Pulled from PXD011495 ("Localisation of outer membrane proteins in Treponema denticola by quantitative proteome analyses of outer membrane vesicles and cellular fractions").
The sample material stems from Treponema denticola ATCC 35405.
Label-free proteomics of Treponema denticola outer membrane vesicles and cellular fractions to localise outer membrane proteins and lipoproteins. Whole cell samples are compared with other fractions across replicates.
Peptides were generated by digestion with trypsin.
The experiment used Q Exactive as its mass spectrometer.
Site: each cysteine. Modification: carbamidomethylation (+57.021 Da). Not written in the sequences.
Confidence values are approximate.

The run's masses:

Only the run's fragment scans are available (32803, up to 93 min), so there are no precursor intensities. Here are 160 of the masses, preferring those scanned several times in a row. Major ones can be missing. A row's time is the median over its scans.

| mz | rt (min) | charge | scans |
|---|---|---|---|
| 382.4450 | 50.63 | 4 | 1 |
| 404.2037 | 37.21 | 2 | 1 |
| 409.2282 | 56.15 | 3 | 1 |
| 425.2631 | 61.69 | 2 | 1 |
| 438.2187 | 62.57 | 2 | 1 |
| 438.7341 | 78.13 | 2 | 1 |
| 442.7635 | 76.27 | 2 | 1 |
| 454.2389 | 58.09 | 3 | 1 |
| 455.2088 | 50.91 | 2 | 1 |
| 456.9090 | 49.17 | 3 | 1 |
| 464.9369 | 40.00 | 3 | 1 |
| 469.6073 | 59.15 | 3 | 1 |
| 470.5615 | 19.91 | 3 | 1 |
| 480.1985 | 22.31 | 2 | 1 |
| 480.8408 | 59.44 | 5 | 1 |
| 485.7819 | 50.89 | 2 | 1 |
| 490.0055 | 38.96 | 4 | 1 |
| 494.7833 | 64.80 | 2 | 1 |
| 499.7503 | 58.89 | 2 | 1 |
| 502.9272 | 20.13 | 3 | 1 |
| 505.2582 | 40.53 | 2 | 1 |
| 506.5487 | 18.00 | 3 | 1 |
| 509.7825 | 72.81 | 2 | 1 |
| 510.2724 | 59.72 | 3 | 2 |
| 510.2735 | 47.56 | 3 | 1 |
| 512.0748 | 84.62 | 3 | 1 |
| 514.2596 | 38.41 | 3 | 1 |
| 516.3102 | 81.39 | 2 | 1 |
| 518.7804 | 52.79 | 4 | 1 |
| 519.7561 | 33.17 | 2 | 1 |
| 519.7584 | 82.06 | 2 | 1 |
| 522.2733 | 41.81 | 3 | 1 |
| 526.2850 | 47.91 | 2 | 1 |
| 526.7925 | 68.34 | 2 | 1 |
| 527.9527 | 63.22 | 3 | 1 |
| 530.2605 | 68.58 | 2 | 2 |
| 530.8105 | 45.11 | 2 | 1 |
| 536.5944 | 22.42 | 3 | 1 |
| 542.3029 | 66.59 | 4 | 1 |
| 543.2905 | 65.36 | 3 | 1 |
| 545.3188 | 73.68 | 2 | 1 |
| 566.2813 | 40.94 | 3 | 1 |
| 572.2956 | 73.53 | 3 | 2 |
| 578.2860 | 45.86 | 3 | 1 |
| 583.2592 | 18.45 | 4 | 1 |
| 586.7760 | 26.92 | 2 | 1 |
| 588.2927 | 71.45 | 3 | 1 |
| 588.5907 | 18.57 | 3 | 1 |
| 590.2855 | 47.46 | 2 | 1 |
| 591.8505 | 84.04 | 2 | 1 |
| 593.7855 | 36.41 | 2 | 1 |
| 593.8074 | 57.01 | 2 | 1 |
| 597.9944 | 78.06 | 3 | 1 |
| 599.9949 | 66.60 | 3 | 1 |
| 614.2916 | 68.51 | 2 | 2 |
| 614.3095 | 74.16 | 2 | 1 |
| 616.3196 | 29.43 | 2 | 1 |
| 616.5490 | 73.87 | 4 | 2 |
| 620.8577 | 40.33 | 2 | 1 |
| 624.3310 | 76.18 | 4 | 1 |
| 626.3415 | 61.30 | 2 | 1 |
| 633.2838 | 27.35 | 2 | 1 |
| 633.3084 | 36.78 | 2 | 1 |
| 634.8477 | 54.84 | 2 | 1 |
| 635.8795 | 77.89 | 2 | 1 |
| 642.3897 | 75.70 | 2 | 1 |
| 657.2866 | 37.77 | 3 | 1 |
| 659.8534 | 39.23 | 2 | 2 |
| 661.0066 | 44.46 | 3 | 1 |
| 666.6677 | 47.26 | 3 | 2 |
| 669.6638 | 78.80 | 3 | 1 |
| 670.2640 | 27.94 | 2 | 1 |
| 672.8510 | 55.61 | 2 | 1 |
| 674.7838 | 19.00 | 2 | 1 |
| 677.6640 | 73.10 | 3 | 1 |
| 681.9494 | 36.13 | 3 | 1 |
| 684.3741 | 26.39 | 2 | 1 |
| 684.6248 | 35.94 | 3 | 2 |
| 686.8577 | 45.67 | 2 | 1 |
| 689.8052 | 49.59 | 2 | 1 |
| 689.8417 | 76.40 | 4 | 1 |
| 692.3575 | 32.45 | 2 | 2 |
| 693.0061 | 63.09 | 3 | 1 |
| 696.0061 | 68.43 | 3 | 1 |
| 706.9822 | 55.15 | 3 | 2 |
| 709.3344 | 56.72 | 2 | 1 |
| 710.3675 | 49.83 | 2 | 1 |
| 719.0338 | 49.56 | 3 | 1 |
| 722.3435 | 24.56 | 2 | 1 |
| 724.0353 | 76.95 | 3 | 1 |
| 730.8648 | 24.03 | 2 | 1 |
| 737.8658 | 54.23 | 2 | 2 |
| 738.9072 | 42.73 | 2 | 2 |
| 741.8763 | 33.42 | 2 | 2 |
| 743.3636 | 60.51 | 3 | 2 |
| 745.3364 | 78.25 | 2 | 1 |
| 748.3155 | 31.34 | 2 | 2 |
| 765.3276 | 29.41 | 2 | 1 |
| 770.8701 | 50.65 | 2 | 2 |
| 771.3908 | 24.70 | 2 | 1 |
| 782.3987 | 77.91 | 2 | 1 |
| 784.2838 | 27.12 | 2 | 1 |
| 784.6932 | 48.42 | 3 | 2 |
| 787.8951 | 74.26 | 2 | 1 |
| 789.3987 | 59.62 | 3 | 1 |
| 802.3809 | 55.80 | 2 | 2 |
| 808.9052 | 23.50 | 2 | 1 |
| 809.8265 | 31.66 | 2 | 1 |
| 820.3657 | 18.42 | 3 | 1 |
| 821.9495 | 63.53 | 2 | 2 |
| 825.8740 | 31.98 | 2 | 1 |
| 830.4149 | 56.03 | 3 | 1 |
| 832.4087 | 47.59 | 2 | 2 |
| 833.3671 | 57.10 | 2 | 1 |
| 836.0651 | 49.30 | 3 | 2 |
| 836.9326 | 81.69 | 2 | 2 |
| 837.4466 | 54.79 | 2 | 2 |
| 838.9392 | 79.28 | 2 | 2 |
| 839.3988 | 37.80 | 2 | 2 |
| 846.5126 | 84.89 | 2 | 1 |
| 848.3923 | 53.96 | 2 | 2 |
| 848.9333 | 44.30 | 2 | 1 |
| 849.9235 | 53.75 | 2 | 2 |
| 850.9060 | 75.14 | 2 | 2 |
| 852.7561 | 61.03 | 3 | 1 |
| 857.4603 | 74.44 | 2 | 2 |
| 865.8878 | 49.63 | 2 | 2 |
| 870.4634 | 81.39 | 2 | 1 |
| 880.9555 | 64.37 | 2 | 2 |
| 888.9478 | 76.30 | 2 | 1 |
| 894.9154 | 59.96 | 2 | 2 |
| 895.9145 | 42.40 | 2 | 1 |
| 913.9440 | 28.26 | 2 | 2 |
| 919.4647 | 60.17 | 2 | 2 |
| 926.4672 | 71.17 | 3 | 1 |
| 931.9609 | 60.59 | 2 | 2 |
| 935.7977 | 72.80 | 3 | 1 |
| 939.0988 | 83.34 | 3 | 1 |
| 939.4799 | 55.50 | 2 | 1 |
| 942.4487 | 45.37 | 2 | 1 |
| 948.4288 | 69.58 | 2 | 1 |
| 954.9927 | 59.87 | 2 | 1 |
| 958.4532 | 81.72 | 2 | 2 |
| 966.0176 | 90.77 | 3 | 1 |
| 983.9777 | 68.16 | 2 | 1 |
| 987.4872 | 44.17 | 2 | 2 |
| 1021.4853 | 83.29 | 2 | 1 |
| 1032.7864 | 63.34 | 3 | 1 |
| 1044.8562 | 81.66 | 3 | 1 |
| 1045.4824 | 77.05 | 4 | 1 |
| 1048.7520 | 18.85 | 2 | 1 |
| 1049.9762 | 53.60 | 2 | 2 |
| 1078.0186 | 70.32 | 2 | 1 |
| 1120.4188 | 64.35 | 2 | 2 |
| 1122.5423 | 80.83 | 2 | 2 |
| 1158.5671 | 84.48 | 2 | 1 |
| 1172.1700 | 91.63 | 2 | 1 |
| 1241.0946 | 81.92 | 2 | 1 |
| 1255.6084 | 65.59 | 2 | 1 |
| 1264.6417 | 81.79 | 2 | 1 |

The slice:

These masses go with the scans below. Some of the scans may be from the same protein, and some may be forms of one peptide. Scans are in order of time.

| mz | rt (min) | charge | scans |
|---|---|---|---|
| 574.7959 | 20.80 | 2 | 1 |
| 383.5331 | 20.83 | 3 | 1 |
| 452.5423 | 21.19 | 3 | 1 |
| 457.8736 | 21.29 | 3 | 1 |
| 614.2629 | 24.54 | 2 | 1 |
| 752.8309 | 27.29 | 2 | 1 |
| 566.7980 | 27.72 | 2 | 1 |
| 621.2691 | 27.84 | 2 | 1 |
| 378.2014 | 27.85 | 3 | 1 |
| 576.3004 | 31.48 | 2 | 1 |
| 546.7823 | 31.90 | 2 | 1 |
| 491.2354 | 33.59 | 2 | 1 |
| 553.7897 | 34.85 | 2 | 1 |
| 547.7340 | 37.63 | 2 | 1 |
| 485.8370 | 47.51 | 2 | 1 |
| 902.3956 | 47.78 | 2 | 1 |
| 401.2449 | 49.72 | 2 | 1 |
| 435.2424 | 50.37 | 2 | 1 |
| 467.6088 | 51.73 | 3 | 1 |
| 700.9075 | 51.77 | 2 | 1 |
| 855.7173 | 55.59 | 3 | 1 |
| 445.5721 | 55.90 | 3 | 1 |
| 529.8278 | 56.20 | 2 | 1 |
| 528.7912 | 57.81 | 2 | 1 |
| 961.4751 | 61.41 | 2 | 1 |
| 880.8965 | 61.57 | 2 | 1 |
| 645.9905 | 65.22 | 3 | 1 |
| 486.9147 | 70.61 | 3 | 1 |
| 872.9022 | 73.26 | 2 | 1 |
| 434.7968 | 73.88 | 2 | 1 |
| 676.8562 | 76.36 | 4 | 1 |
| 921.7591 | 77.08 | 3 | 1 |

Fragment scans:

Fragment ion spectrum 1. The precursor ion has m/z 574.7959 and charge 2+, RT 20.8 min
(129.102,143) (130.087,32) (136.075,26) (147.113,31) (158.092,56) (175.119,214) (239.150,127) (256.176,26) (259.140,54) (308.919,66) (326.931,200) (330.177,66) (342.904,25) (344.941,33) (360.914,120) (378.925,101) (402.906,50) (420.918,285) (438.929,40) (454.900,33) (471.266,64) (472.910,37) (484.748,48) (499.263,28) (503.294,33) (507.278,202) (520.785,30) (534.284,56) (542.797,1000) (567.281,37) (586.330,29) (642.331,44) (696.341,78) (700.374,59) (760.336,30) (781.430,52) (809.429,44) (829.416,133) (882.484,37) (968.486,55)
What it could be:
  VRENM[+15.9949]NLTR: probable
Protein: Elongation factor Ts (tsf, P61339)
Matched peaks: 158.092 y1-NH3; 175.119 y1; 239.150 b2-NH3; 256.176 b2; 259.140 y2-NH3; 471.266 a4; 499.263 b4; 503.294 y4; 542.797 parent-CH4SO++; 586.330 y5-CH4SO; 696.341 b6-CH4SO; 700.374 y6-CH4SO; 760.336 b6; 809.429 b7-CH4SO; 829.416 y7-CH4SO

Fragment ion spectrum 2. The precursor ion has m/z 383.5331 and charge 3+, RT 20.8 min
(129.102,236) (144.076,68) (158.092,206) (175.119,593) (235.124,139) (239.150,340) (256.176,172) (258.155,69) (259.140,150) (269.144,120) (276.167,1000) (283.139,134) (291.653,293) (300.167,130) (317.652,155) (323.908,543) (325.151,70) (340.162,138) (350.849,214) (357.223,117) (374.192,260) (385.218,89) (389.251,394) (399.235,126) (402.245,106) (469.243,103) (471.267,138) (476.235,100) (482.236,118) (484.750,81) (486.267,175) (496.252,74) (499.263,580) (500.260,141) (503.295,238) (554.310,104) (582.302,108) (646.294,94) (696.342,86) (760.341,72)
Same neutral mass as scan 1, in a different charge state and at about the same time. Recurring here: scan 1's b2, b4, b6, y1 and y4.
What it could be:
  VRENM[+15.9949]NLTR: confident
Protein: Elongation factor Ts (tsf, P61339)
Matched peaks: 158.092 y1-NH3; 175.119 y1; 239.150 b2-NH3; 256.176 b2; 258.155 y2-H2O; 259.140 y2-NH3; 276.167 y2; 357.223 a3; 385.218 b3; 389.251 y3; 471.267 a4; 482.236 b4-NH3; 486.267 y4-NH3; 499.263 b4; 503.295 y4; 582.302 b5-CH4SO; 646.294 b5; 696.342 b6-CH4SO; 760.341 b6

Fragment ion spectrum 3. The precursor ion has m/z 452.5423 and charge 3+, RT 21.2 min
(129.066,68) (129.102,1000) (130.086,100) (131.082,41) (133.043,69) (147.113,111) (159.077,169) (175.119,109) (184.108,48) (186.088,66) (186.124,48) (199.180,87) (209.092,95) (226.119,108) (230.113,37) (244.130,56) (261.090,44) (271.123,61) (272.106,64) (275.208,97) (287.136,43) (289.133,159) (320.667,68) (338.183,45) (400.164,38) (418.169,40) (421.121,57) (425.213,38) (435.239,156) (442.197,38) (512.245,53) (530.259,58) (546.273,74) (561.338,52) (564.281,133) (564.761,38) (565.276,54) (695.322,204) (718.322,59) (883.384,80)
What it could be:
  DKTGAGMMECKK: confident
Protein: Elongation factor Ts (tsf, P61339)
Matched peaks: 129.102 y1-H2O; 130.086 y1-NH3; 133.043 imm(C(cam)); 147.113 y1; 186.088 internal GAG; 226.119 b2-H2O; 230.113 internal TGA; 244.130 b2; 275.208 y2; 287.136 internal TGAG; 421.121 internal MEC; 435.239 y3; 442.197 y7++; 512.245 b6-H2O; 530.259 b6; 546.273 y4-H2O; 564.281 y4; 695.322 y5; 883.384 y7

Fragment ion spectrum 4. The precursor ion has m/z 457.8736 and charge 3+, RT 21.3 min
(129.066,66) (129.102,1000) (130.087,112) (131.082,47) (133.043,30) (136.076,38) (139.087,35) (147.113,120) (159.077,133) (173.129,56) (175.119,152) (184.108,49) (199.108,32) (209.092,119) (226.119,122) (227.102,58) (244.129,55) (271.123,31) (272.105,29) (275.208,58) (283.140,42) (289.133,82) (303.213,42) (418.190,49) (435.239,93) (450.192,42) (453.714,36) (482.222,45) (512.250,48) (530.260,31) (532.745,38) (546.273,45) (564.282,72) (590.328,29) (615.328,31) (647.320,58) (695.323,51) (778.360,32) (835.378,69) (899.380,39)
Against scan 3, the neutral mass is about 15.99 Da heavier. Shared peaks include that scan's b2, b6, y1, y2, y3, y4 and y5. Moved by the same mass, divided by the ion's charge: that scan's y7 to 899.380, y7++ to 450.192.
What it could be:
  DKTGAGM[+15.9949]MECKK: probable
Protein: Elongation factor Ts (tsf, P61339)
Matched peaks: 129.102 y1-H2O; 130.087 y1-NH3; 133.043 imm(C(cam)); 147.113 y1; 226.119 b2-H2O; 227.102 b2-NH3; 244.129 b2; 275.208 y2; 435.239 y3; 450.192 y7++; 512.250 b6-H2O; 530.260 b6; 546.273 y4-H2O; 564.282 y4; 695.323 y5; 778.360 y6-CH4SO; 835.378 y7-CH4SO; 899.380 y7

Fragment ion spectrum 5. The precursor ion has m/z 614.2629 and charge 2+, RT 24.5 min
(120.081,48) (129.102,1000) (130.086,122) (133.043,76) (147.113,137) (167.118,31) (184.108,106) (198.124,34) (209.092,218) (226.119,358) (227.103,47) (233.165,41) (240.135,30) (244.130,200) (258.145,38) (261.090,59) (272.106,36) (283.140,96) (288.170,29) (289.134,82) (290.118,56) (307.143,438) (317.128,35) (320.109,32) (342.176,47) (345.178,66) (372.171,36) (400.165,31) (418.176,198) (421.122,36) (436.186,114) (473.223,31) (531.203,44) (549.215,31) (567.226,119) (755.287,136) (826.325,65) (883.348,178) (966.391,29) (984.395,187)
Compared with scan 3, this peptide measures about 128.09 Da lighter. The peaks in common include scan 3's b2 and y1. Moved by the same mass: scan 3's y3 to 307.143 (y2 here), y4 to 436.186 (y3 here), y5 to 567.226 (y4 here), y7 to 755.287 (y6 here).
What it could be:
  DKTGAGMMECK: confident
Protein: Elongation factor Ts (tsf, P61339)
Matched peaks: 129.102 y1-H2O; 130.086 y1-NH3; 133.043 imm(C(cam)); 147.113 y1; 226.119 b2-H2O; 227.103 b2-NH3; 244.130 b2; 261.090 internal ME; 289.134 y2-H2O; 290.118 y2-NH3; 307.143 y2; 317.128 internal GAGM; 320.109 internal GMM; 345.178 b3; 418.176 y3-H2O; 421.122 internal MEC; 436.186 y3; 549.215 y4-H2O; 567.226 y4; 755.287 y6; 826.325 y7; 883.348 y8; 966.391 y9-H2O; 984.395 y9

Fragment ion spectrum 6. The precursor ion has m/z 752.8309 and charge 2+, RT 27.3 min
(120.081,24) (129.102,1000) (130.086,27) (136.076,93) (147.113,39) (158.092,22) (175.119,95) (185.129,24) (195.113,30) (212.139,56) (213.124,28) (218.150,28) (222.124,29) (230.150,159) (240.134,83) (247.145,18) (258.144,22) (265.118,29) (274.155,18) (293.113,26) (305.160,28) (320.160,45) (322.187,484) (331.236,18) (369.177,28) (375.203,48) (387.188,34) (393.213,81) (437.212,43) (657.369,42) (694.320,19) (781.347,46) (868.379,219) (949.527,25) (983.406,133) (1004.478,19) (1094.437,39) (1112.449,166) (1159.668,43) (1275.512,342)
What it could be:
  TKYEDSSQEDFR: confident
Protein: Uncharacterized protein (TDE_0443, Q73QK0)
Matched peaks: 120.081 imm(F); 136.076 imm(Y); 158.092 y1-NH3; 175.119 y1; 212.139 b2-H2O; 213.124 b2-NH3; 230.150 b2; 265.118 internal YE-CO; 293.113 internal YE; 305.160 y2-NH3; 322.187 y2; 375.203 b3-H2O; 393.213 b3; 437.212 y3; 694.320 y5; 781.347 y6; 868.379 y7; 983.406 y8; 1094.437 y9-H2O; 1112.449 y9; 1275.512 y10

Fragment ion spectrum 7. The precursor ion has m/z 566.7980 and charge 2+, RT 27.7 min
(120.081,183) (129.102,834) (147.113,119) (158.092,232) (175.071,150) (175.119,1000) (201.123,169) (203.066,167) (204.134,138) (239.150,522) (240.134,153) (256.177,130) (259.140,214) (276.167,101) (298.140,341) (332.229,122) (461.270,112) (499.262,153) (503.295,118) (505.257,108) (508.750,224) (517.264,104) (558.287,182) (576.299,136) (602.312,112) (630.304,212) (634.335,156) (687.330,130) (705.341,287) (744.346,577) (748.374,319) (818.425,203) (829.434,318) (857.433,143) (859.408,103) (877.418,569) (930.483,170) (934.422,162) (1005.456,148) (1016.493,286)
Relative to scan 1, the neutral mass is about 16.00 Da lighter. The peaks in common include scan 1's b2, b4, y1 and y4. Shifted by that mass: scan 1's b6 to 744.346.
What it could be:
  VRENMNLTR: confident
Protein: Elongation factor Ts (tsf, P61339)
Matched peaks: 158.092 y1-NH3; 175.119 y1; 239.150 b2-NH3; 256.177 b2; 259.140 y2-NH3; 276.167 y2; 499.262 b4; 503.295 y4; 508.750 y8-NH3++; 517.264 y8++; 558.287 parent-NH3++; 602.312 a5; 630.304 b5; 634.335 y5; 744.346 b6; 748.374 y6; 829.434 a7; 857.433 b7; 859.408 y7-H2O; 877.418 y7; 1016.493 y8-NH3

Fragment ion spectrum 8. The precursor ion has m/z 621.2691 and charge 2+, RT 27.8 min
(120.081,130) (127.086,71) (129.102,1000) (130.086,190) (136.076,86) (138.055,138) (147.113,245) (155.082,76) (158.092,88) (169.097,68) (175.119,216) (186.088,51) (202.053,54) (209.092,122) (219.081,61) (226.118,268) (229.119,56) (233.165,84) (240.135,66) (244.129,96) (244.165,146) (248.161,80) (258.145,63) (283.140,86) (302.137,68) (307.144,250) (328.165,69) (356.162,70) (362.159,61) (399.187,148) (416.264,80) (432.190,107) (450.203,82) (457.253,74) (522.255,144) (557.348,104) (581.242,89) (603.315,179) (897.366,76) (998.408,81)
Compared with scan 5, the neutral mass is about 14.01 Da heavier. Recurring here: scan 5's b2, y1 and y2. Shifted by that mass: that scan's y3 to 450.203, y4 to 581.242, y8 to 897.366, y9 to 998.408.
What it could be:
  DKTGAGMME[+14.0157]CK: probable
Protein: Elongation factor Ts (tsf, P61339)
Matched peaks: 129.102 y1-H2O; 130.086 y1-NH3; 147.113 y1; 186.088 internal GAG; 226.118 b2-H2O; 244.129 b2; 307.144 y2; 432.190 y3-H2O; 450.203 y3; 581.242 y4; 897.366 y8; 998.408 y9

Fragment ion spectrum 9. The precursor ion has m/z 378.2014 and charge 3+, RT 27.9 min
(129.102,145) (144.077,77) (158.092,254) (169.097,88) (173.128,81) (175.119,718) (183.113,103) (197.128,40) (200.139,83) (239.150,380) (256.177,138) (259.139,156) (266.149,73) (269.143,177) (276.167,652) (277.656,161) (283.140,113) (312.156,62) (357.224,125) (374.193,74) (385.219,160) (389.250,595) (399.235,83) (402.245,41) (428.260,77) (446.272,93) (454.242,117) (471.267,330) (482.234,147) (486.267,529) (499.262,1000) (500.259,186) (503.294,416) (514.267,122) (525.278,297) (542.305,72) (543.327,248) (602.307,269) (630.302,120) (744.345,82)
Same neutral mass as scan 7, in a different charge state and at about the same time. Recurring here: that scan's b2, b4, b5, b6, y1, y2 and y4.
What it could be:
  VRENMNLTR: confident
Protein: Elongation factor Ts (tsf, P61339)
Matched peaks: 158.092 y1-NH3; 175.119 y1; 239.150 b2-NH3; 256.177 b2; 259.139 y2-NH3; 276.167 y2; 357.224 a3; 385.219 b3; 389.250 y3; 471.267 a4; 482.234 b4-NH3; 486.267 y4-NH3; 499.262 b4; 503.294 y4; 602.307 a5; 630.302 b5; 744.345 b6

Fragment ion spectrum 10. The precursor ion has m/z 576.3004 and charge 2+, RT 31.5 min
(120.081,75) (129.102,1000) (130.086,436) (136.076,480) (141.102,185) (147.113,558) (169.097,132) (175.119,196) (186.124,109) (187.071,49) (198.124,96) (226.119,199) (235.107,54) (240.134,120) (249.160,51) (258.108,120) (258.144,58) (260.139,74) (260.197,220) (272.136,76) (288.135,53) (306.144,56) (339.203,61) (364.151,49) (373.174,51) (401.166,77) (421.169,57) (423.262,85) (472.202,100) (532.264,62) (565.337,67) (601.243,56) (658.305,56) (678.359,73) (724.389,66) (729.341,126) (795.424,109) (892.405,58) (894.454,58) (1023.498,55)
What it could be:
  KEDVDAAYIK: confident
Protein: Elongation factor Ts (tsf, P61339)
Matched peaks: 129.102 y1-H2O; 130.086 y1-NH3; 136.076 imm(Y); 147.113 y1; 187.071 internal DA; 235.107 internal AY; 240.134 b2-H2O; 258.108 internal DAA; 258.144 b2; 260.197 y2; 306.144 internal AAY; 373.174 b3; 401.166 internal DVDA; 421.169 internal DAAY; 423.262 y3; 565.337 y5; 658.305 b6; 729.341 b7; 892.405 b8; 894.454 y8; 1023.498 y9

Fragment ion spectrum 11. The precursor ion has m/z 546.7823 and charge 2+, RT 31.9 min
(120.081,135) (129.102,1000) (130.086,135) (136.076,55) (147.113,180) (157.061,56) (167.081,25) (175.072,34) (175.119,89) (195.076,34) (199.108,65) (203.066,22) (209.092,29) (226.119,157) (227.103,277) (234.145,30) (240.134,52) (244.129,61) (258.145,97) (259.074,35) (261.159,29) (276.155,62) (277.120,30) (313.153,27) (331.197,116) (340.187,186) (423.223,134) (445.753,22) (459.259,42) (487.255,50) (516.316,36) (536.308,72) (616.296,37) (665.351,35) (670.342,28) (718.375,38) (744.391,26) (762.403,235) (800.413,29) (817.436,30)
What it could be:
  SDKPEIFEK: confident
Protein: Elongation factor Ts (tsf, P61339)
Matched peaks: 120.081 imm(F); 129.102 y1-H2O; 130.086 y1-NH3; 147.113 y1; 175.072 a2; 203.066 b2; 258.145 y2-H2O; 276.155 y2; 313.153 b3-H2O; 340.187 internal PEI; 423.223 y3; 445.753 y7++; 487.255 internal PEIF; 536.308 y4; 616.296 internal PEIFE; 665.351 y5; 670.342 b6; 744.391 y6-H2O; 762.403 y6

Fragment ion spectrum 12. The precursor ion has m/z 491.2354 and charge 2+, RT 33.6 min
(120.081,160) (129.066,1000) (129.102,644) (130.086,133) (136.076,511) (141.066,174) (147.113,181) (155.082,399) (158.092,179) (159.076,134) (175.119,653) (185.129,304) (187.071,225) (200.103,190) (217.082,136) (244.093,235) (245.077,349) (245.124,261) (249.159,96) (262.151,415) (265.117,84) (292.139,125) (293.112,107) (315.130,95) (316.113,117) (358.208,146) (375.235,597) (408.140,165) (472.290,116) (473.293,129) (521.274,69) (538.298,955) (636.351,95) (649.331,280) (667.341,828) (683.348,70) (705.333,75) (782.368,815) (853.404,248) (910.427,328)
What it could be:
  AGADEYLSR: confident
Protein: Elongation factor Ts (tsf, P61339)
Matched peaks: 129.066 b2; 136.076 imm(Y); 158.092 y1-NH3; 159.076 internal AD-CO; 175.119 y1; 187.071 internal AD; 200.103 b3; 217.082 internal DE-CO; 244.093 internal GAD; 245.077 internal DE; 245.124 y2-NH3; 262.151 y2; 265.117 internal EY-CO; 293.112 internal EY; 315.130 b4; 316.113 internal ADE; 358.208 y3-NH3; 375.235 y3; 408.140 internal DEY; 521.274 y4-NH3; 538.298 y4; 649.331 y5-H2O; 667.341 y5; 782.368 y6; 853.404 y7; 910.427 y8

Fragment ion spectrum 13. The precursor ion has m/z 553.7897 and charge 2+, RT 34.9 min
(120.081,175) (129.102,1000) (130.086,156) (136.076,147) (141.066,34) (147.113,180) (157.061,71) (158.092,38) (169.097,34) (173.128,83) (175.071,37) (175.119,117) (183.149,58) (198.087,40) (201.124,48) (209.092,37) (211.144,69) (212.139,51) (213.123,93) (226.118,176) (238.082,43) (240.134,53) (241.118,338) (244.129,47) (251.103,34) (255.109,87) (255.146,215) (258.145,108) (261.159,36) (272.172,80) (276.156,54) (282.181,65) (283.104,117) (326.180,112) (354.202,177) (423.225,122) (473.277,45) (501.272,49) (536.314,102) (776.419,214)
Compared with scan 11, the neutral mass is about 14.01 Da heavier. Shared peaks include that scan's y1, y2, y3 and y4. Moved by the same mass: scan 11's y6 to 776.419.
What it could be:
  SDKPE[+14.0157]IFEK: probable
Protein: Elongation factor Ts (tsf, P61339)
Matched peaks: 120.081 imm(F); 129.102 y1-H2O; 130.086 y1-NH3; 147.113 y1; 175.071 a2; 258.145 y2-H2O; 276.156 y2; 354.202 internal PE[+14.0157]I; 423.225 y3; 501.272 y8-H2O++; 536.314 y4; 776.419 y6

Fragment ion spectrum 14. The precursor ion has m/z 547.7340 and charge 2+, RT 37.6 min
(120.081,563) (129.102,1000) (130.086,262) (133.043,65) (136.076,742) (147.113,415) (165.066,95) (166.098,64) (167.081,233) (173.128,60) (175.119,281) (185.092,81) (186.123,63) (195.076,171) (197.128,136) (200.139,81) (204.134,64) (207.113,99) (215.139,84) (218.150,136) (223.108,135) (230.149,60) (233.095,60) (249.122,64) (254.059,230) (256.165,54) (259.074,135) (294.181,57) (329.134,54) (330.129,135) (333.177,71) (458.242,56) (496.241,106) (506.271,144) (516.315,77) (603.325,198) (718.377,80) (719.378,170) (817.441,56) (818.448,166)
What it could be:
  EFYAYCNK: unlikely
Protein: Uncharacterized protein (TDE_0443, Q73QK0), if the peptide is right
Matched peaks: 120.081 imm(F); 129.102 y1-H2O; 130.086 y1-NH3; 133.043 imm(C(cam)); 136.076 imm(Y); 147.113 y1; 249.122 a2

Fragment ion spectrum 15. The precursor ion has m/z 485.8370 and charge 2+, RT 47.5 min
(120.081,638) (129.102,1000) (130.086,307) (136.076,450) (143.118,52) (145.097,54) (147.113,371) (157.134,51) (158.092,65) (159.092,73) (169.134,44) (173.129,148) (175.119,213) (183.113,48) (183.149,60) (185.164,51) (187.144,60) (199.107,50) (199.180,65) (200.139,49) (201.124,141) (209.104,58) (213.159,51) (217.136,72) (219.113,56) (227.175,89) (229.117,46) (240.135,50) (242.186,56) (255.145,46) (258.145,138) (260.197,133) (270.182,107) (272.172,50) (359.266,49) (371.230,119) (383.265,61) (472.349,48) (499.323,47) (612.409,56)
What it could be:
  KTGVIIVLK: confident
Protein: Elongation factor Ts (tsf, P61339)
Matched peaks: 129.102 y1-H2O; 130.086 y1-NH3; 147.113 y1; 242.186 y2-H2O; 260.197 y2; 359.266 y3; 472.349 y4; 499.323 b5; 612.409 b6

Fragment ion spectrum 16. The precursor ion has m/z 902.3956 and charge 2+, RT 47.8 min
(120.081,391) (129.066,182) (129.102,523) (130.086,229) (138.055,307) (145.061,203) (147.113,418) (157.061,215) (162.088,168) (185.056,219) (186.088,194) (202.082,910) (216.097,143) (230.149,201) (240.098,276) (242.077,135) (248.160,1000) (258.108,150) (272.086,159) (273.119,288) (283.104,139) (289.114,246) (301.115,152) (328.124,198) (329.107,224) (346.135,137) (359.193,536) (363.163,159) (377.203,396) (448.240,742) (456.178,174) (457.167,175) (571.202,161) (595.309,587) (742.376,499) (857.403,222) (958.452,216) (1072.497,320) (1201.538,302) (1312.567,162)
What it could be:
  SNSGQQENTDFFAETK picked at isotope +1: confident
Protein: Uncharacterized protein (TDE_0443, Q73QK0)
Matched peaks: 120.081 imm(F); 129.102 y1-H2O; 130.086 y1-NH3; 145.061 internal SG; 147.113 y1; 185.056 b2-NH3; 186.088 internal GQ; 202.082 b2; 216.097 internal NT; 230.149 y2-H2O; 240.098 internal QE-H2O; 248.160 y2; 258.108 internal QE; 272.086 b3-NH3; 273.119 internal SGQ; 289.114 b3; 328.124 b4-H2O; 329.107 b4-NH3; 346.135 b4; 359.193 y3-H2O; 377.203 y3; 448.240 y4; 457.167 b5-NH3; 595.309 y5; 742.376 y6; 857.403 y7; 958.452 y8; 1072.497 y9; 1201.538 y10; 1312.567 y11-NH3

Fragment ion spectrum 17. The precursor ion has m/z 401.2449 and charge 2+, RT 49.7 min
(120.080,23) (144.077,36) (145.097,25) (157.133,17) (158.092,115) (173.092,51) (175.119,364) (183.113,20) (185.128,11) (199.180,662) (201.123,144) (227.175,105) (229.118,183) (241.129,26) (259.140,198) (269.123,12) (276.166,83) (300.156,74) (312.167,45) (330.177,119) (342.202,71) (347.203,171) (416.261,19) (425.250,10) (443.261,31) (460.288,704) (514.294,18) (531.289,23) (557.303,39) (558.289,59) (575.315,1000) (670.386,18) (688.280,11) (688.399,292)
What it could be:
  LLDLATR: confident
Protein: Elongation factor Ts (tsf, P61339)
Matched peaks: 145.097 internal AT-CO; 157.133 internal LA-CO; 158.092 y1-NH3; 173.092 internal AT; 175.119 y1; 185.128 internal LA; 199.180 a2; 201.123 internal LD-CO; 227.175 b2; 229.118 internal LD; 259.140 y2-NH3; 276.166 y2; 300.156 internal DLA; 330.177 y3-NH3; 342.202 b3; 347.203 y3; 443.261 y4-NH3; 460.288 y4; 557.303 y5-H2O; 558.289 y5-NH3; 575.315 y5; 670.386 y6-H2O; 688.399 y6

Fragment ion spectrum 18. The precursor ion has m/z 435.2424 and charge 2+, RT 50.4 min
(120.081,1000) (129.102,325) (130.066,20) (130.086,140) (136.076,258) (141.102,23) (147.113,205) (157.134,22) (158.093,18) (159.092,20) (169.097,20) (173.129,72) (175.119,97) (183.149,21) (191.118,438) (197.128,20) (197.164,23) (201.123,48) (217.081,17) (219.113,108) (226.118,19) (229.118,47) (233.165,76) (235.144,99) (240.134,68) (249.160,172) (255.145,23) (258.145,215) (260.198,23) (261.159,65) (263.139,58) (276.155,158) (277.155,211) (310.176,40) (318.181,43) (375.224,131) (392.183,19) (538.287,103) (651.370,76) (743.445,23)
What it could be:
  AFLYVEK: confident
Protein: GTPase Era (era, Q73LG9)
Matched peaks: 120.081 imm(F); 129.102 y1-H2O; 130.086 y1-NH3; 136.076 imm(Y); 147.113 y1; 191.118 a2; 201.123 internal VE-CO; 219.113 b2; 229.118 internal VE; 233.165 internal FL-CO; 235.144 internal YV-CO; 249.160 internal LY-CO; 258.145 y2-H2O; 261.159 internal FL; 263.139 internal YV; 276.155 y2; 277.155 internal LY; 375.224 y3; 392.183 internal YVE; 538.287 y4; 651.370 y5

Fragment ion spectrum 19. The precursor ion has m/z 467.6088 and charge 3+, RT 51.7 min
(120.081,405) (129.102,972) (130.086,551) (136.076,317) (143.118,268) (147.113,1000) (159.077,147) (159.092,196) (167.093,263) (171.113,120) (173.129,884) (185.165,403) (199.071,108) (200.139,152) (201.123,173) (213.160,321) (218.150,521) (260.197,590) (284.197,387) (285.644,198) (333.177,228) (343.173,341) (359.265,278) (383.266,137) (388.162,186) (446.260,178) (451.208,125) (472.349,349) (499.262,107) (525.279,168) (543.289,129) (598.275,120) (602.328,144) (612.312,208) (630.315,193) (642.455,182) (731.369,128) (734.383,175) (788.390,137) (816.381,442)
What it could be:
  ADRVTSEGIIVIK: confident
Protein: Elongation factor Ts (tsf, P61339)
Matched peaks: 129.102 y1-H2O; 130.086 y1-NH3; 147.113 y1; 159.077 a2; 260.197 y2; 284.197 internal GII; 343.173 b3; 359.265 y3; 383.266 internal GIIV; 472.349 y4; 525.279 b5-H2O; 543.289 b5; 602.328 a6; 612.312 b6-H2O; 630.315 b6; 642.455 y6; 788.390 a8; 816.381 b8

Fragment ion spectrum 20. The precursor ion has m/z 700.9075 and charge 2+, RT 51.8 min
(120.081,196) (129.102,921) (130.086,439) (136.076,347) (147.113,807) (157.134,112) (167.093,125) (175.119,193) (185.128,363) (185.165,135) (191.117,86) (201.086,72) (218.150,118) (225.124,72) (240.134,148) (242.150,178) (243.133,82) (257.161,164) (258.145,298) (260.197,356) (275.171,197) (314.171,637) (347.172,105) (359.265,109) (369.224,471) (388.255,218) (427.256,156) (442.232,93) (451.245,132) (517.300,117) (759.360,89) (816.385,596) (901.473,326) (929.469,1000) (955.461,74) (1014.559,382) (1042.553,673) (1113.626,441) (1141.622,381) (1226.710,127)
Same neutral mass as scan 19, in a different charge state and at about the same time. Recurring here: scan 19's b8, y1, y2 and y3.
What it could be:
  ADRVTSEGIIVIK: confident
Protein: Elongation factor Ts (tsf, P61339)
Matched peaks: 129.102 y1-H2O; 130.086 y1-NH3; 147.113 y1; 260.197 y2; 359.265 y3; 759.360 b7; 816.385 b8; 901.473 a9; 929.469 b9; 1014.559 a10; 1042.553 b10; 1113.626 a11; 1141.622 b11

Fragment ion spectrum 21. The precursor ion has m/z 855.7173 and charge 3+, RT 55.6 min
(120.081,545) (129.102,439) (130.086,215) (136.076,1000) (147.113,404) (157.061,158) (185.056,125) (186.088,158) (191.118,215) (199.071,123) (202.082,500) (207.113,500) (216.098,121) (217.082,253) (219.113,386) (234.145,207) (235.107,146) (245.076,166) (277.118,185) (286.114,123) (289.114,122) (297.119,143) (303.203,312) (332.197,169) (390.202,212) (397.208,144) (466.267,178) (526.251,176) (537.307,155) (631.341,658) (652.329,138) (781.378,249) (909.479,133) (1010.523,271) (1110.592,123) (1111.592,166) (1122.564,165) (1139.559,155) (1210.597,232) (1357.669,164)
What it could be:
  SNSGQQENTDFFAETKEDAYGVK: confident
Protein: Uncharacterized protein (TDE_0443, Q73QK0)
Matched peaks: 120.081 imm(F); 129.102 y1-H2O; 130.086 y1-NH3; 136.076 imm(Y); 147.113 y1; 185.056 b2-NH3; 186.088 internal GQ; 191.118 internal FA-CO; 199.071 internal TD-H2O; 202.082 b2; 207.113 internal AY-CO; 216.098 internal NT; 217.082 internal TD; 219.113 internal FA; 235.107 internal AY; 245.076 internal ED; 289.114 b3; 303.203 y3; 466.267 y4; 537.307 y5; 652.329 y6; 781.378 y7; 909.479 y8; 1010.523 y9; 1139.559 y10; 1210.597 y11; 1357.669 y12

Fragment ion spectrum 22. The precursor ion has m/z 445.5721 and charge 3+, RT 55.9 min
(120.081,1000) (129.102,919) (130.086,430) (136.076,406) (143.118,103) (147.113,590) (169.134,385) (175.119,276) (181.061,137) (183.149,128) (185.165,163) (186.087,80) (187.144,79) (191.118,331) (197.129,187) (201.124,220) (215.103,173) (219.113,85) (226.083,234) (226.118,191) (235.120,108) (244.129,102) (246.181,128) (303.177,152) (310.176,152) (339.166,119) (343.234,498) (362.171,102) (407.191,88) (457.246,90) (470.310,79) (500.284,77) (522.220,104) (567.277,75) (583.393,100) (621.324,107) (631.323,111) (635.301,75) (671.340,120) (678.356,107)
What it could be:
  QDILDKYDPVK picked at isotope +1: probable
Protein: Uncharacterized protein (TDE_0443, Q73QK0)
Matched peaks: 129.102 y1-H2O; 130.086 y1-NH3; 136.076 imm(Y); 147.113 y1; 226.083 b2-H2O; 246.181 y2; 339.166 b3-H2O; 343.234 y3; 407.191 internal DKY; 522.220 internal DKYD; 567.277 b5-H2O; 621.324 y5

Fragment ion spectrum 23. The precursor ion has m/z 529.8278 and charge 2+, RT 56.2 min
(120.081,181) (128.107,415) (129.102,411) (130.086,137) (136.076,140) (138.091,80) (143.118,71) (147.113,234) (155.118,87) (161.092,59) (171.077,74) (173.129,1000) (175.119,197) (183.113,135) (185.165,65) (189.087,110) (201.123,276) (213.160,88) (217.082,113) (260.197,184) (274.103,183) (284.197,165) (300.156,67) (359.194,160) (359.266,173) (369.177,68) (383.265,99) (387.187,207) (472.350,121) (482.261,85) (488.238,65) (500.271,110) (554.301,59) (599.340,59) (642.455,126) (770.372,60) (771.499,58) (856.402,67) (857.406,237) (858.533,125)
Against scan 20, this peptide measures about 342.16 Da lighter. Shared peaks include scan 20's y1, y2 and y3.
What it could be:
  VTSEGIIVIK: confident
Protein: Elongation factor Ts (tsf, P61339)
Matched peaks: 129.102 y1-H2O; 130.086 y1-NH3; 147.113 y1; 161.092 internal TS-CO; 171.077 internal TS-H2O; 173.129 a2; 183.113 b2-H2O; 185.165 internal IV-CO; 189.087 internal TS; 201.123 b2; 213.160 internal IV; 217.082 internal SE; 260.197 y2; 274.103 internal SEG; 284.197 internal GII; 300.156 internal EGI; 359.266 y3; 383.265 internal GIIV; 387.187 internal SEGI; 472.350 y4; 642.455 y6; 771.499 y7; 858.533 y8

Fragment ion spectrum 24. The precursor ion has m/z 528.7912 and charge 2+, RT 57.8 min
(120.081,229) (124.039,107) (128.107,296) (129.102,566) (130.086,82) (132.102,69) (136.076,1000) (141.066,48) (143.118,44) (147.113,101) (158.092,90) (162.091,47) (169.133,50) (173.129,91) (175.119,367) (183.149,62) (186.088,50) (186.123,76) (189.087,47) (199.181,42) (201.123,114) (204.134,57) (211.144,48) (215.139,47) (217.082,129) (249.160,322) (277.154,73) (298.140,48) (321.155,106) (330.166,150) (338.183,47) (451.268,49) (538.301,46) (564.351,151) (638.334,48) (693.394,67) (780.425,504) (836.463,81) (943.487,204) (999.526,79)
What it could be:
  IYSELLYR: confident
Protein: Uncharacterized protein (TDE_0443, Q73QK0)
Matched peaks: 136.076 imm(Y); 158.092 y1-NH3; 175.119 y1; 189.087 internal SE-CO; 217.082 internal SE; 249.160 a2; 277.154 b2; 321.155 y2-NH3; 330.166 internal SEL; 338.183 y2; 451.268 y3; 564.351 y4; 693.394 y5; 780.425 y6; 943.487 y7

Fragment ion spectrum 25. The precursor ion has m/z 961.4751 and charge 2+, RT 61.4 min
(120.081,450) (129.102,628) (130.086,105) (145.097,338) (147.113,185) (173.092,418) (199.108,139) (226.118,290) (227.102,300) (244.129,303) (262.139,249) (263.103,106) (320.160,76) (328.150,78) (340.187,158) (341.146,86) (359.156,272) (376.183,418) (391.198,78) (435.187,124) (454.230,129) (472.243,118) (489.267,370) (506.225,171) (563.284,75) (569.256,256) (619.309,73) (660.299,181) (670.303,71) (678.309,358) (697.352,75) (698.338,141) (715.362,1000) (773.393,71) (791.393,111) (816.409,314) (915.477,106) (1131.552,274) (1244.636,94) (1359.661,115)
What it could be:
  TAFDKDISEVTPELNDK: confident
Protein: Elongation factor Ts (tsf, P61339)
Matched peaks: 120.081 imm(F); 129.102 y1-H2O; 130.086 y1-NH3; 145.097 a2; 147.113 y1; 173.092 b2; 199.108 internal TP; 227.102 internal PE; 244.129 y2-H2O; 262.139 y2; 263.103 internal FD; 320.160 b3; 328.150 internal TPE; 340.187 internal PEL; 359.156 y3-NH3; 376.183 y3; 391.198 internal FDK; 435.187 b4; 454.230 internal PELN; 472.243 y4-NH3; 489.267 y4; 506.225 internal FDKD; 563.284 b5; 569.256 internal PELND; 660.299 b6-H2O; 678.309 b6; 697.352 y6-H2O; 698.338 y6-NH3; 715.362 y6; 791.393 b7; 816.409 y7; 915.477 y8; 1131.552 y10; 1244.636 y11; 1359.661 y12

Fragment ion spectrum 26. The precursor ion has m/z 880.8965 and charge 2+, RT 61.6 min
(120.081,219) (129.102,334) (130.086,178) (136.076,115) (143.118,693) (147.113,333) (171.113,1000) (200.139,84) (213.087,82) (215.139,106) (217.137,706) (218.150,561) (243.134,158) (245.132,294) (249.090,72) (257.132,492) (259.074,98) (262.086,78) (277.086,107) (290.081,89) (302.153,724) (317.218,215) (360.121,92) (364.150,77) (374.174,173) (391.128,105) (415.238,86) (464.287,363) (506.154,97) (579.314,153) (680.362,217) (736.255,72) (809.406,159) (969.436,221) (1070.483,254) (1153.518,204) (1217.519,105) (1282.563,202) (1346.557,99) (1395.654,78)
What it could be:
  AVMLEM[+15.9949]TCETDFVAK: confident
Protein: Elongation factor Ts (tsf, P61339)
Matched peaks: 120.081 imm(F); 129.102 y1-H2O; 130.086 y1-NH3; 143.118 a2; 147.113 y1; 171.113 b2; 200.139 y2-H2O; 215.139 internal LE-CO; 217.137 internal ML-CO; 218.150 y2; 243.134 internal LE; 245.132 internal ML; 249.090 internal M[+15.9949]T; 259.074 internal EM[+15.9949]-H2O; 262.086 internal TC; 277.086 internal EM[+15.9949]; 290.081 internal CE; 302.153 b3; 317.218 y3; 364.150 internal TDF; 374.174 internal MLE; 391.128 internal TCE; 415.238 b4; 464.287 y4; 506.154 internal CETD; 579.314 y5; 680.362 y6; 809.406 y7; 969.436 y8; 1070.483 y9; 1153.518 y10-CH4SO; 1217.519 y10; 1282.563 y11-CH4SO; 1346.557 y11; 1395.654 y12-CH4SO

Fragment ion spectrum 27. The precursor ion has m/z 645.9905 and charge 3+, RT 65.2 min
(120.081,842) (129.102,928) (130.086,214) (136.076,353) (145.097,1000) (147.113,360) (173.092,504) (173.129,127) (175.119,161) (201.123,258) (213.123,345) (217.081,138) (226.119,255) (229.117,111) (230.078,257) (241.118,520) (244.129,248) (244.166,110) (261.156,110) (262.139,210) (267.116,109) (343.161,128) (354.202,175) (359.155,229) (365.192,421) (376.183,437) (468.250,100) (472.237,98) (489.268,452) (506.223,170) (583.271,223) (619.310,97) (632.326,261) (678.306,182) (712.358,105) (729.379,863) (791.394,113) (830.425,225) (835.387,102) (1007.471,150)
Against scan 25, the neutral mass is about 14.01 Da heavier. Shared peaks include that scan's b2, b6, b7, y1, y2, y3 and y4. Moved by the same mass: scan 25's y6 to 729.379, y7 to 830.425.
What it could be:
  TAFDKDISEVTPE[+14.0157]LNDK: probable
Protein: Elongation factor Ts (tsf, P61339)
Matched peaks: 120.081 imm(F); 129.102 y1-H2O; 130.086 y1-NH3; 145.097 a2; 147.113 y1; 173.092 b2; 173.129 internal IS-CO; 201.123 internal IS; 213.123 internal PE[+14.0157]-CO; 217.081 internal SE; 229.117 internal DI; 230.078 internal ND; 241.118 internal PE[+14.0157]; 244.129 y2-H2O; 262.139 y2; 343.161 internal LND; 354.202 internal PE[+14.0157]L; 359.155 y3-NH3; 365.192 y6++; 376.183 y3; 472.237 y4-NH3; 489.268 y4; 506.223 internal FDKD; 583.271 internal PE[+14.0157]LND; 632.326 y5; 678.306 b6; 712.358 y6-NH3; 729.379 y6; 791.394 b7; 830.425 y7; 1007.471 b9

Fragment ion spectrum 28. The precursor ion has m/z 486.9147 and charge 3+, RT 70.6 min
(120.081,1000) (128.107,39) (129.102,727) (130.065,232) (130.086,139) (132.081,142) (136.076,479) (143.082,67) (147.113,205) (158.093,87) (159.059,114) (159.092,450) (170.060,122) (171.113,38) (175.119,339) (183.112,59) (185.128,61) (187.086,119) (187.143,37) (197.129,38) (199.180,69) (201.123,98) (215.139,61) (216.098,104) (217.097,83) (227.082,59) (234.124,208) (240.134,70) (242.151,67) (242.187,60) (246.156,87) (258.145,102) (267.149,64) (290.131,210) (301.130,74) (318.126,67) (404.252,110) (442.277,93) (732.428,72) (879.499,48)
What it could be:
  MWNFFTNIKEK picked at isotope +1: probable
Protein: Uncharacterized protein (TDE_0443, Q73QK0)
Matched peaks: 120.081 imm(F); 129.102 y1-H2O; 130.086 y1-NH3; 147.113 y1; 159.092 imm(W); 258.145 y2-H2O; 290.131 a2; 318.126 b2; 404.252 y3; 732.428 y6; 879.499 y7

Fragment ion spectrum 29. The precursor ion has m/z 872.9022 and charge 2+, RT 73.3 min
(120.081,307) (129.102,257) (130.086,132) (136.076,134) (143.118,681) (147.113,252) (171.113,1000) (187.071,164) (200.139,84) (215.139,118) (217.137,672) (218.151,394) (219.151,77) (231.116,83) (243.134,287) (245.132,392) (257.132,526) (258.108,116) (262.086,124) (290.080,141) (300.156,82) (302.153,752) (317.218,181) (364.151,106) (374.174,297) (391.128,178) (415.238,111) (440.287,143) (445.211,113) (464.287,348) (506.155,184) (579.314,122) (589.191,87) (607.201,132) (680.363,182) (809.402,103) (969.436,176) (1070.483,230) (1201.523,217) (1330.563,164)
Compared with scan 26, this peptide measures about 15.99 Da lighter. The peaks in common include that scan's y2, y3, y4, y5, y6, y7, y8 and y9. Shifted by that mass: scan 26's y10 to 1201.523, y11 to 1330.563.
What it could be:
  AVMLEMTCETDFVAK: confident
Protein: Elongation factor Ts (tsf, P61339)
Matched peaks: 120.081 imm(F); 129.102 y1-H2O; 130.086 y1-NH3; 143.118 a2; 147.113 y1; 171.113 b2; 200.139 y2-H2O; 215.139 internal LE-CO; 217.137 internal ML-CO; 218.151 y2; 231.116 internal VM; 243.134 internal LE; 245.132 internal ML; 262.086 internal TC; 290.080 internal CE; 302.153 b3; 317.218 y3; 364.151 internal TDF; 374.174 internal MLE; 391.128 internal TCE; 415.238 b4; 464.287 y4; 506.155 internal CETD; 579.314 y5; 680.363 y6; 809.402 y7; 969.436 y8; 1070.483 y9; 1201.523 y10; 1330.563 y11

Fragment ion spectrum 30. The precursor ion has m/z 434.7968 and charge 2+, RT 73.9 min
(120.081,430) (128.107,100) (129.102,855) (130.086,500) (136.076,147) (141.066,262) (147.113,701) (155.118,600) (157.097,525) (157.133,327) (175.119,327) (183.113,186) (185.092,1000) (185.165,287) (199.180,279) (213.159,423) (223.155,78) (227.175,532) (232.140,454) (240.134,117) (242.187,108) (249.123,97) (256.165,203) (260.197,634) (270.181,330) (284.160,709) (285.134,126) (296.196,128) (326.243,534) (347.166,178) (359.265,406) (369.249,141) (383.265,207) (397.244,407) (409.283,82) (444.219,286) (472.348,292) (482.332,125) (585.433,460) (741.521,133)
Relative to scan 15, the neutral mass is about 102.08 Da lighter. Shared peaks include scan 15's y1, y2, y3 and y4. Moved by the same mass: scan 15's b5 to 397.244 (b4 here).
What it could be:
  [+26.0157]-TGVIIVLK: probable
Protein: Elongation factor Ts (tsf, P61339)
Matched peaks: 129.102 y1-H2O; 130.086 y1-NH3; 147.113 y1; 157.097 a2; 185.092 b2; 185.165 internal VI-CO; 199.180 internal II-CO; 213.159 internal VI; 227.175 internal II; 242.187 y2-H2O; 256.165 a3; 260.197 y2; 270.181 internal GVI; 284.160 b3; 326.243 internal VII; 359.265 y3; 369.249 a4; 383.265 internal GVII; 397.244 b4; 472.348 y4; 585.433 y5; 741.521 y7

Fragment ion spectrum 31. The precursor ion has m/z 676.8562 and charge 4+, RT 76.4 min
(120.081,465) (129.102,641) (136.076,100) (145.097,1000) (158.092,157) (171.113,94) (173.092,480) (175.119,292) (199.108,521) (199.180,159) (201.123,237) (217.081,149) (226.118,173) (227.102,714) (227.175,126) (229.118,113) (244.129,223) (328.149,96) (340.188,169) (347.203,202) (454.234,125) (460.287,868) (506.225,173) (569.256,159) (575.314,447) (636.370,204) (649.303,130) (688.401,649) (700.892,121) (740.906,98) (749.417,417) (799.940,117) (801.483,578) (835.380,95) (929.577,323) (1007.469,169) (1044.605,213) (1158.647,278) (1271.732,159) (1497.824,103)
Against scan 25, this peptide measures about 782.46 Da heavier. The peaks in common include scan 25's b2. Shifted by that mass: that scan's y1 to 929.577 (y8 here), y2 to 1044.605 (y9 here), y3 to 1158.647 (y10 here), y4 to 1271.732 (y11 here), y6 to 1497.824 (y13 here).
What it could be:
  TAFDKDISEVTPELNDKLLDLATR: confident
Protein: Elongation factor Ts (tsf, P61339)
Matched peaks: 120.081 imm(F); 145.097 a2; 158.092 y1-NH3; 171.113 internal TP-CO; 173.092 b2; 175.119 y1; 199.108 internal TP; 199.180 internal LL-CO; 201.123 internal IS; 217.081 internal SE; 227.102 internal PE; 227.175 internal LL; 229.118 internal DI; 244.129 internal DK; 328.149 internal TPE; 340.188 internal PEL; 347.203 y3; 460.287 y4; 506.225 internal FDKD; 569.256 internal PELND; 575.314 y5; 636.370 y11++; 688.401 y6; 700.892 y12++; 740.906 y13-NH3++; 749.417 y13++; 799.940 y14++; 801.483 y7; 929.577 y8; 1007.469 b9; 1044.605 y9; 1158.647 y10; 1271.732 y11; 1497.824 y13

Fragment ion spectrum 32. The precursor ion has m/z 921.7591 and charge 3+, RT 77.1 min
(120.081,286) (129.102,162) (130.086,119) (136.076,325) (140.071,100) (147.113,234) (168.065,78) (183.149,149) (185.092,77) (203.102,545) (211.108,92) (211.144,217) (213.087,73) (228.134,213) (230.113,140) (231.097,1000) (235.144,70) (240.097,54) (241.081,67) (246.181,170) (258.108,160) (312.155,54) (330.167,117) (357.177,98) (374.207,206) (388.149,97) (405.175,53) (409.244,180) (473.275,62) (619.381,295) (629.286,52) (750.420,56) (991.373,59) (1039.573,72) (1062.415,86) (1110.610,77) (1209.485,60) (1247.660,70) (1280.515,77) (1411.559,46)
What it could be:
  TEVQEFAYDCCLHAAAFMPLYVK: probable
Protein: Elongation factor Ts (tsf, P61339)
Matched peaks: 120.081 imm(F); 129.102 y1-H2O; 130.086 y1-NH3; 136.076 imm(Y); 147.113 y1; 183.149 internal PL-CO; 203.102 a2; 211.144 internal PL; 213.087 b2-H2O; 228.134 internal VQ; 230.113 internal QE-CO; 231.097 b2; 240.097 internal QE-H2O; 246.181 y2; 258.108 internal QE; 312.155 b3-H2O; 330.167 b3; 357.177 internal EVQ; 374.207 internal PLY; 405.175 internal QEF; 409.244 y3; 473.275 internal PLYV; 619.381 y5; 750.420 y6; 1039.573 y9; 1110.610 y10; 1247.660 y11

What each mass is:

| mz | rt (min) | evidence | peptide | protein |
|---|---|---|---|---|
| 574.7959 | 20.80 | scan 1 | VRENM[+15.9949]NLTR | tsf |
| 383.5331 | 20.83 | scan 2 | VRENM[+15.9949]NLTR | tsf |
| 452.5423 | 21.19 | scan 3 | DKTGAGMMECKK | tsf |
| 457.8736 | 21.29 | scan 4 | DKTGAGM[+15.9949]MECKK | tsf |
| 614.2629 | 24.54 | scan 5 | DKTGAGMMECK | tsf |
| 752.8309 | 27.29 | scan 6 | TKYEDSSQEDFR | Uncharacterized protein (Q73QK0) |
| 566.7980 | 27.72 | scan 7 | VRENMNLTR | tsf |
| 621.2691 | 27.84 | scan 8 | DKTGAGMME[+14.0157]CK | tsf |
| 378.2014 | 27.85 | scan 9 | VRENMNLTR | tsf |
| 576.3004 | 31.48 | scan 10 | KEDVDAAYIK | tsf |
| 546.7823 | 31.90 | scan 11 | SDKPEIFEK | tsf |
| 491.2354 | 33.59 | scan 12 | AGADEYLSR | tsf |
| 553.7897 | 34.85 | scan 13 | SDKPE[+14.0157]IFEK | tsf |
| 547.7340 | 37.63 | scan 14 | EFYAYCNK (only a guess) | Uncharacterized protein (Q73QK0), if the peptide is right |
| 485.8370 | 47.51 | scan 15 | KTGVIIVLK | tsf |
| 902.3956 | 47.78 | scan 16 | SNSGQQENTDFFAETK picked at isotope +1 | Uncharacterized protein (Q73QK0) |
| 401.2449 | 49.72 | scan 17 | LLDLATR | tsf |
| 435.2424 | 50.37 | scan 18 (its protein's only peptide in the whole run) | AFLYVEK | era (rests on one peptide) |
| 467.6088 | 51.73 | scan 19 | ADRVTSEGIIVIK | tsf |
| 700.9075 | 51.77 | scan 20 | ADRVTSEGIIVIK | tsf |
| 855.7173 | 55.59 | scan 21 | SNSGQQENTDFFAETKEDAYGVK | Uncharacterized protein (Q73QK0) |
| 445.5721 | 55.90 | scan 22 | QDILDKYDPVK picked at isotope +1 | Uncharacterized protein (Q73QK0) |
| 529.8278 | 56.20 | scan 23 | VTSEGIIVIK | tsf |
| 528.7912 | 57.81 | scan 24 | IYSELLYR | Uncharacterized protein (Q73QK0) |
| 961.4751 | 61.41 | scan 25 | TAFDKDISEVTPELNDK | tsf |
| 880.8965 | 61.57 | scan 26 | AVMLEM[+15.9949]TCETDFVAK | tsf |
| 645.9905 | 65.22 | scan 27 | TAFDKDISEVTPE[+14.0157]LNDK | tsf |
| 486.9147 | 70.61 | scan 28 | MWNFFTNIKEK picked at isotope +1 | Uncharacterized protein (Q73QK0) |
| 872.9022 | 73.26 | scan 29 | AVMLEMTCETDFVAK | tsf |
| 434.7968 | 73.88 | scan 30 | [+26.0157]-TGVIIVLK | tsf |
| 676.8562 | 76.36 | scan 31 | TAFDKDISEVTPELNDKLLDLATR | tsf |
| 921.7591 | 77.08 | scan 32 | TEVQEFAYDCCLHAAAFMPLYVK | tsf |

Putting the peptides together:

- Scans 1, 2, 3, 4, 5, 7, 8, 9, 10, 11, 12, 13, 15, 17, 19, 20, 23, 25, 26, 27, 29, 30, 31 and 32: 15 peptides of Elongation factor Ts (tsf, P61339). These scans cover residues 13-24, 52-64, 70-84, 98-130, 136-144 and 151-201 of its 280 residues.
- Scans 6, 16, 21, 22, 24 and 28: 6 peptides of Uncharacterized protein (TDE_0443, Q73QK0). These scans cover residues 1-11, 56-66, 108-115 and 169-203 of its 324 residues. Scan 14 may belong here too.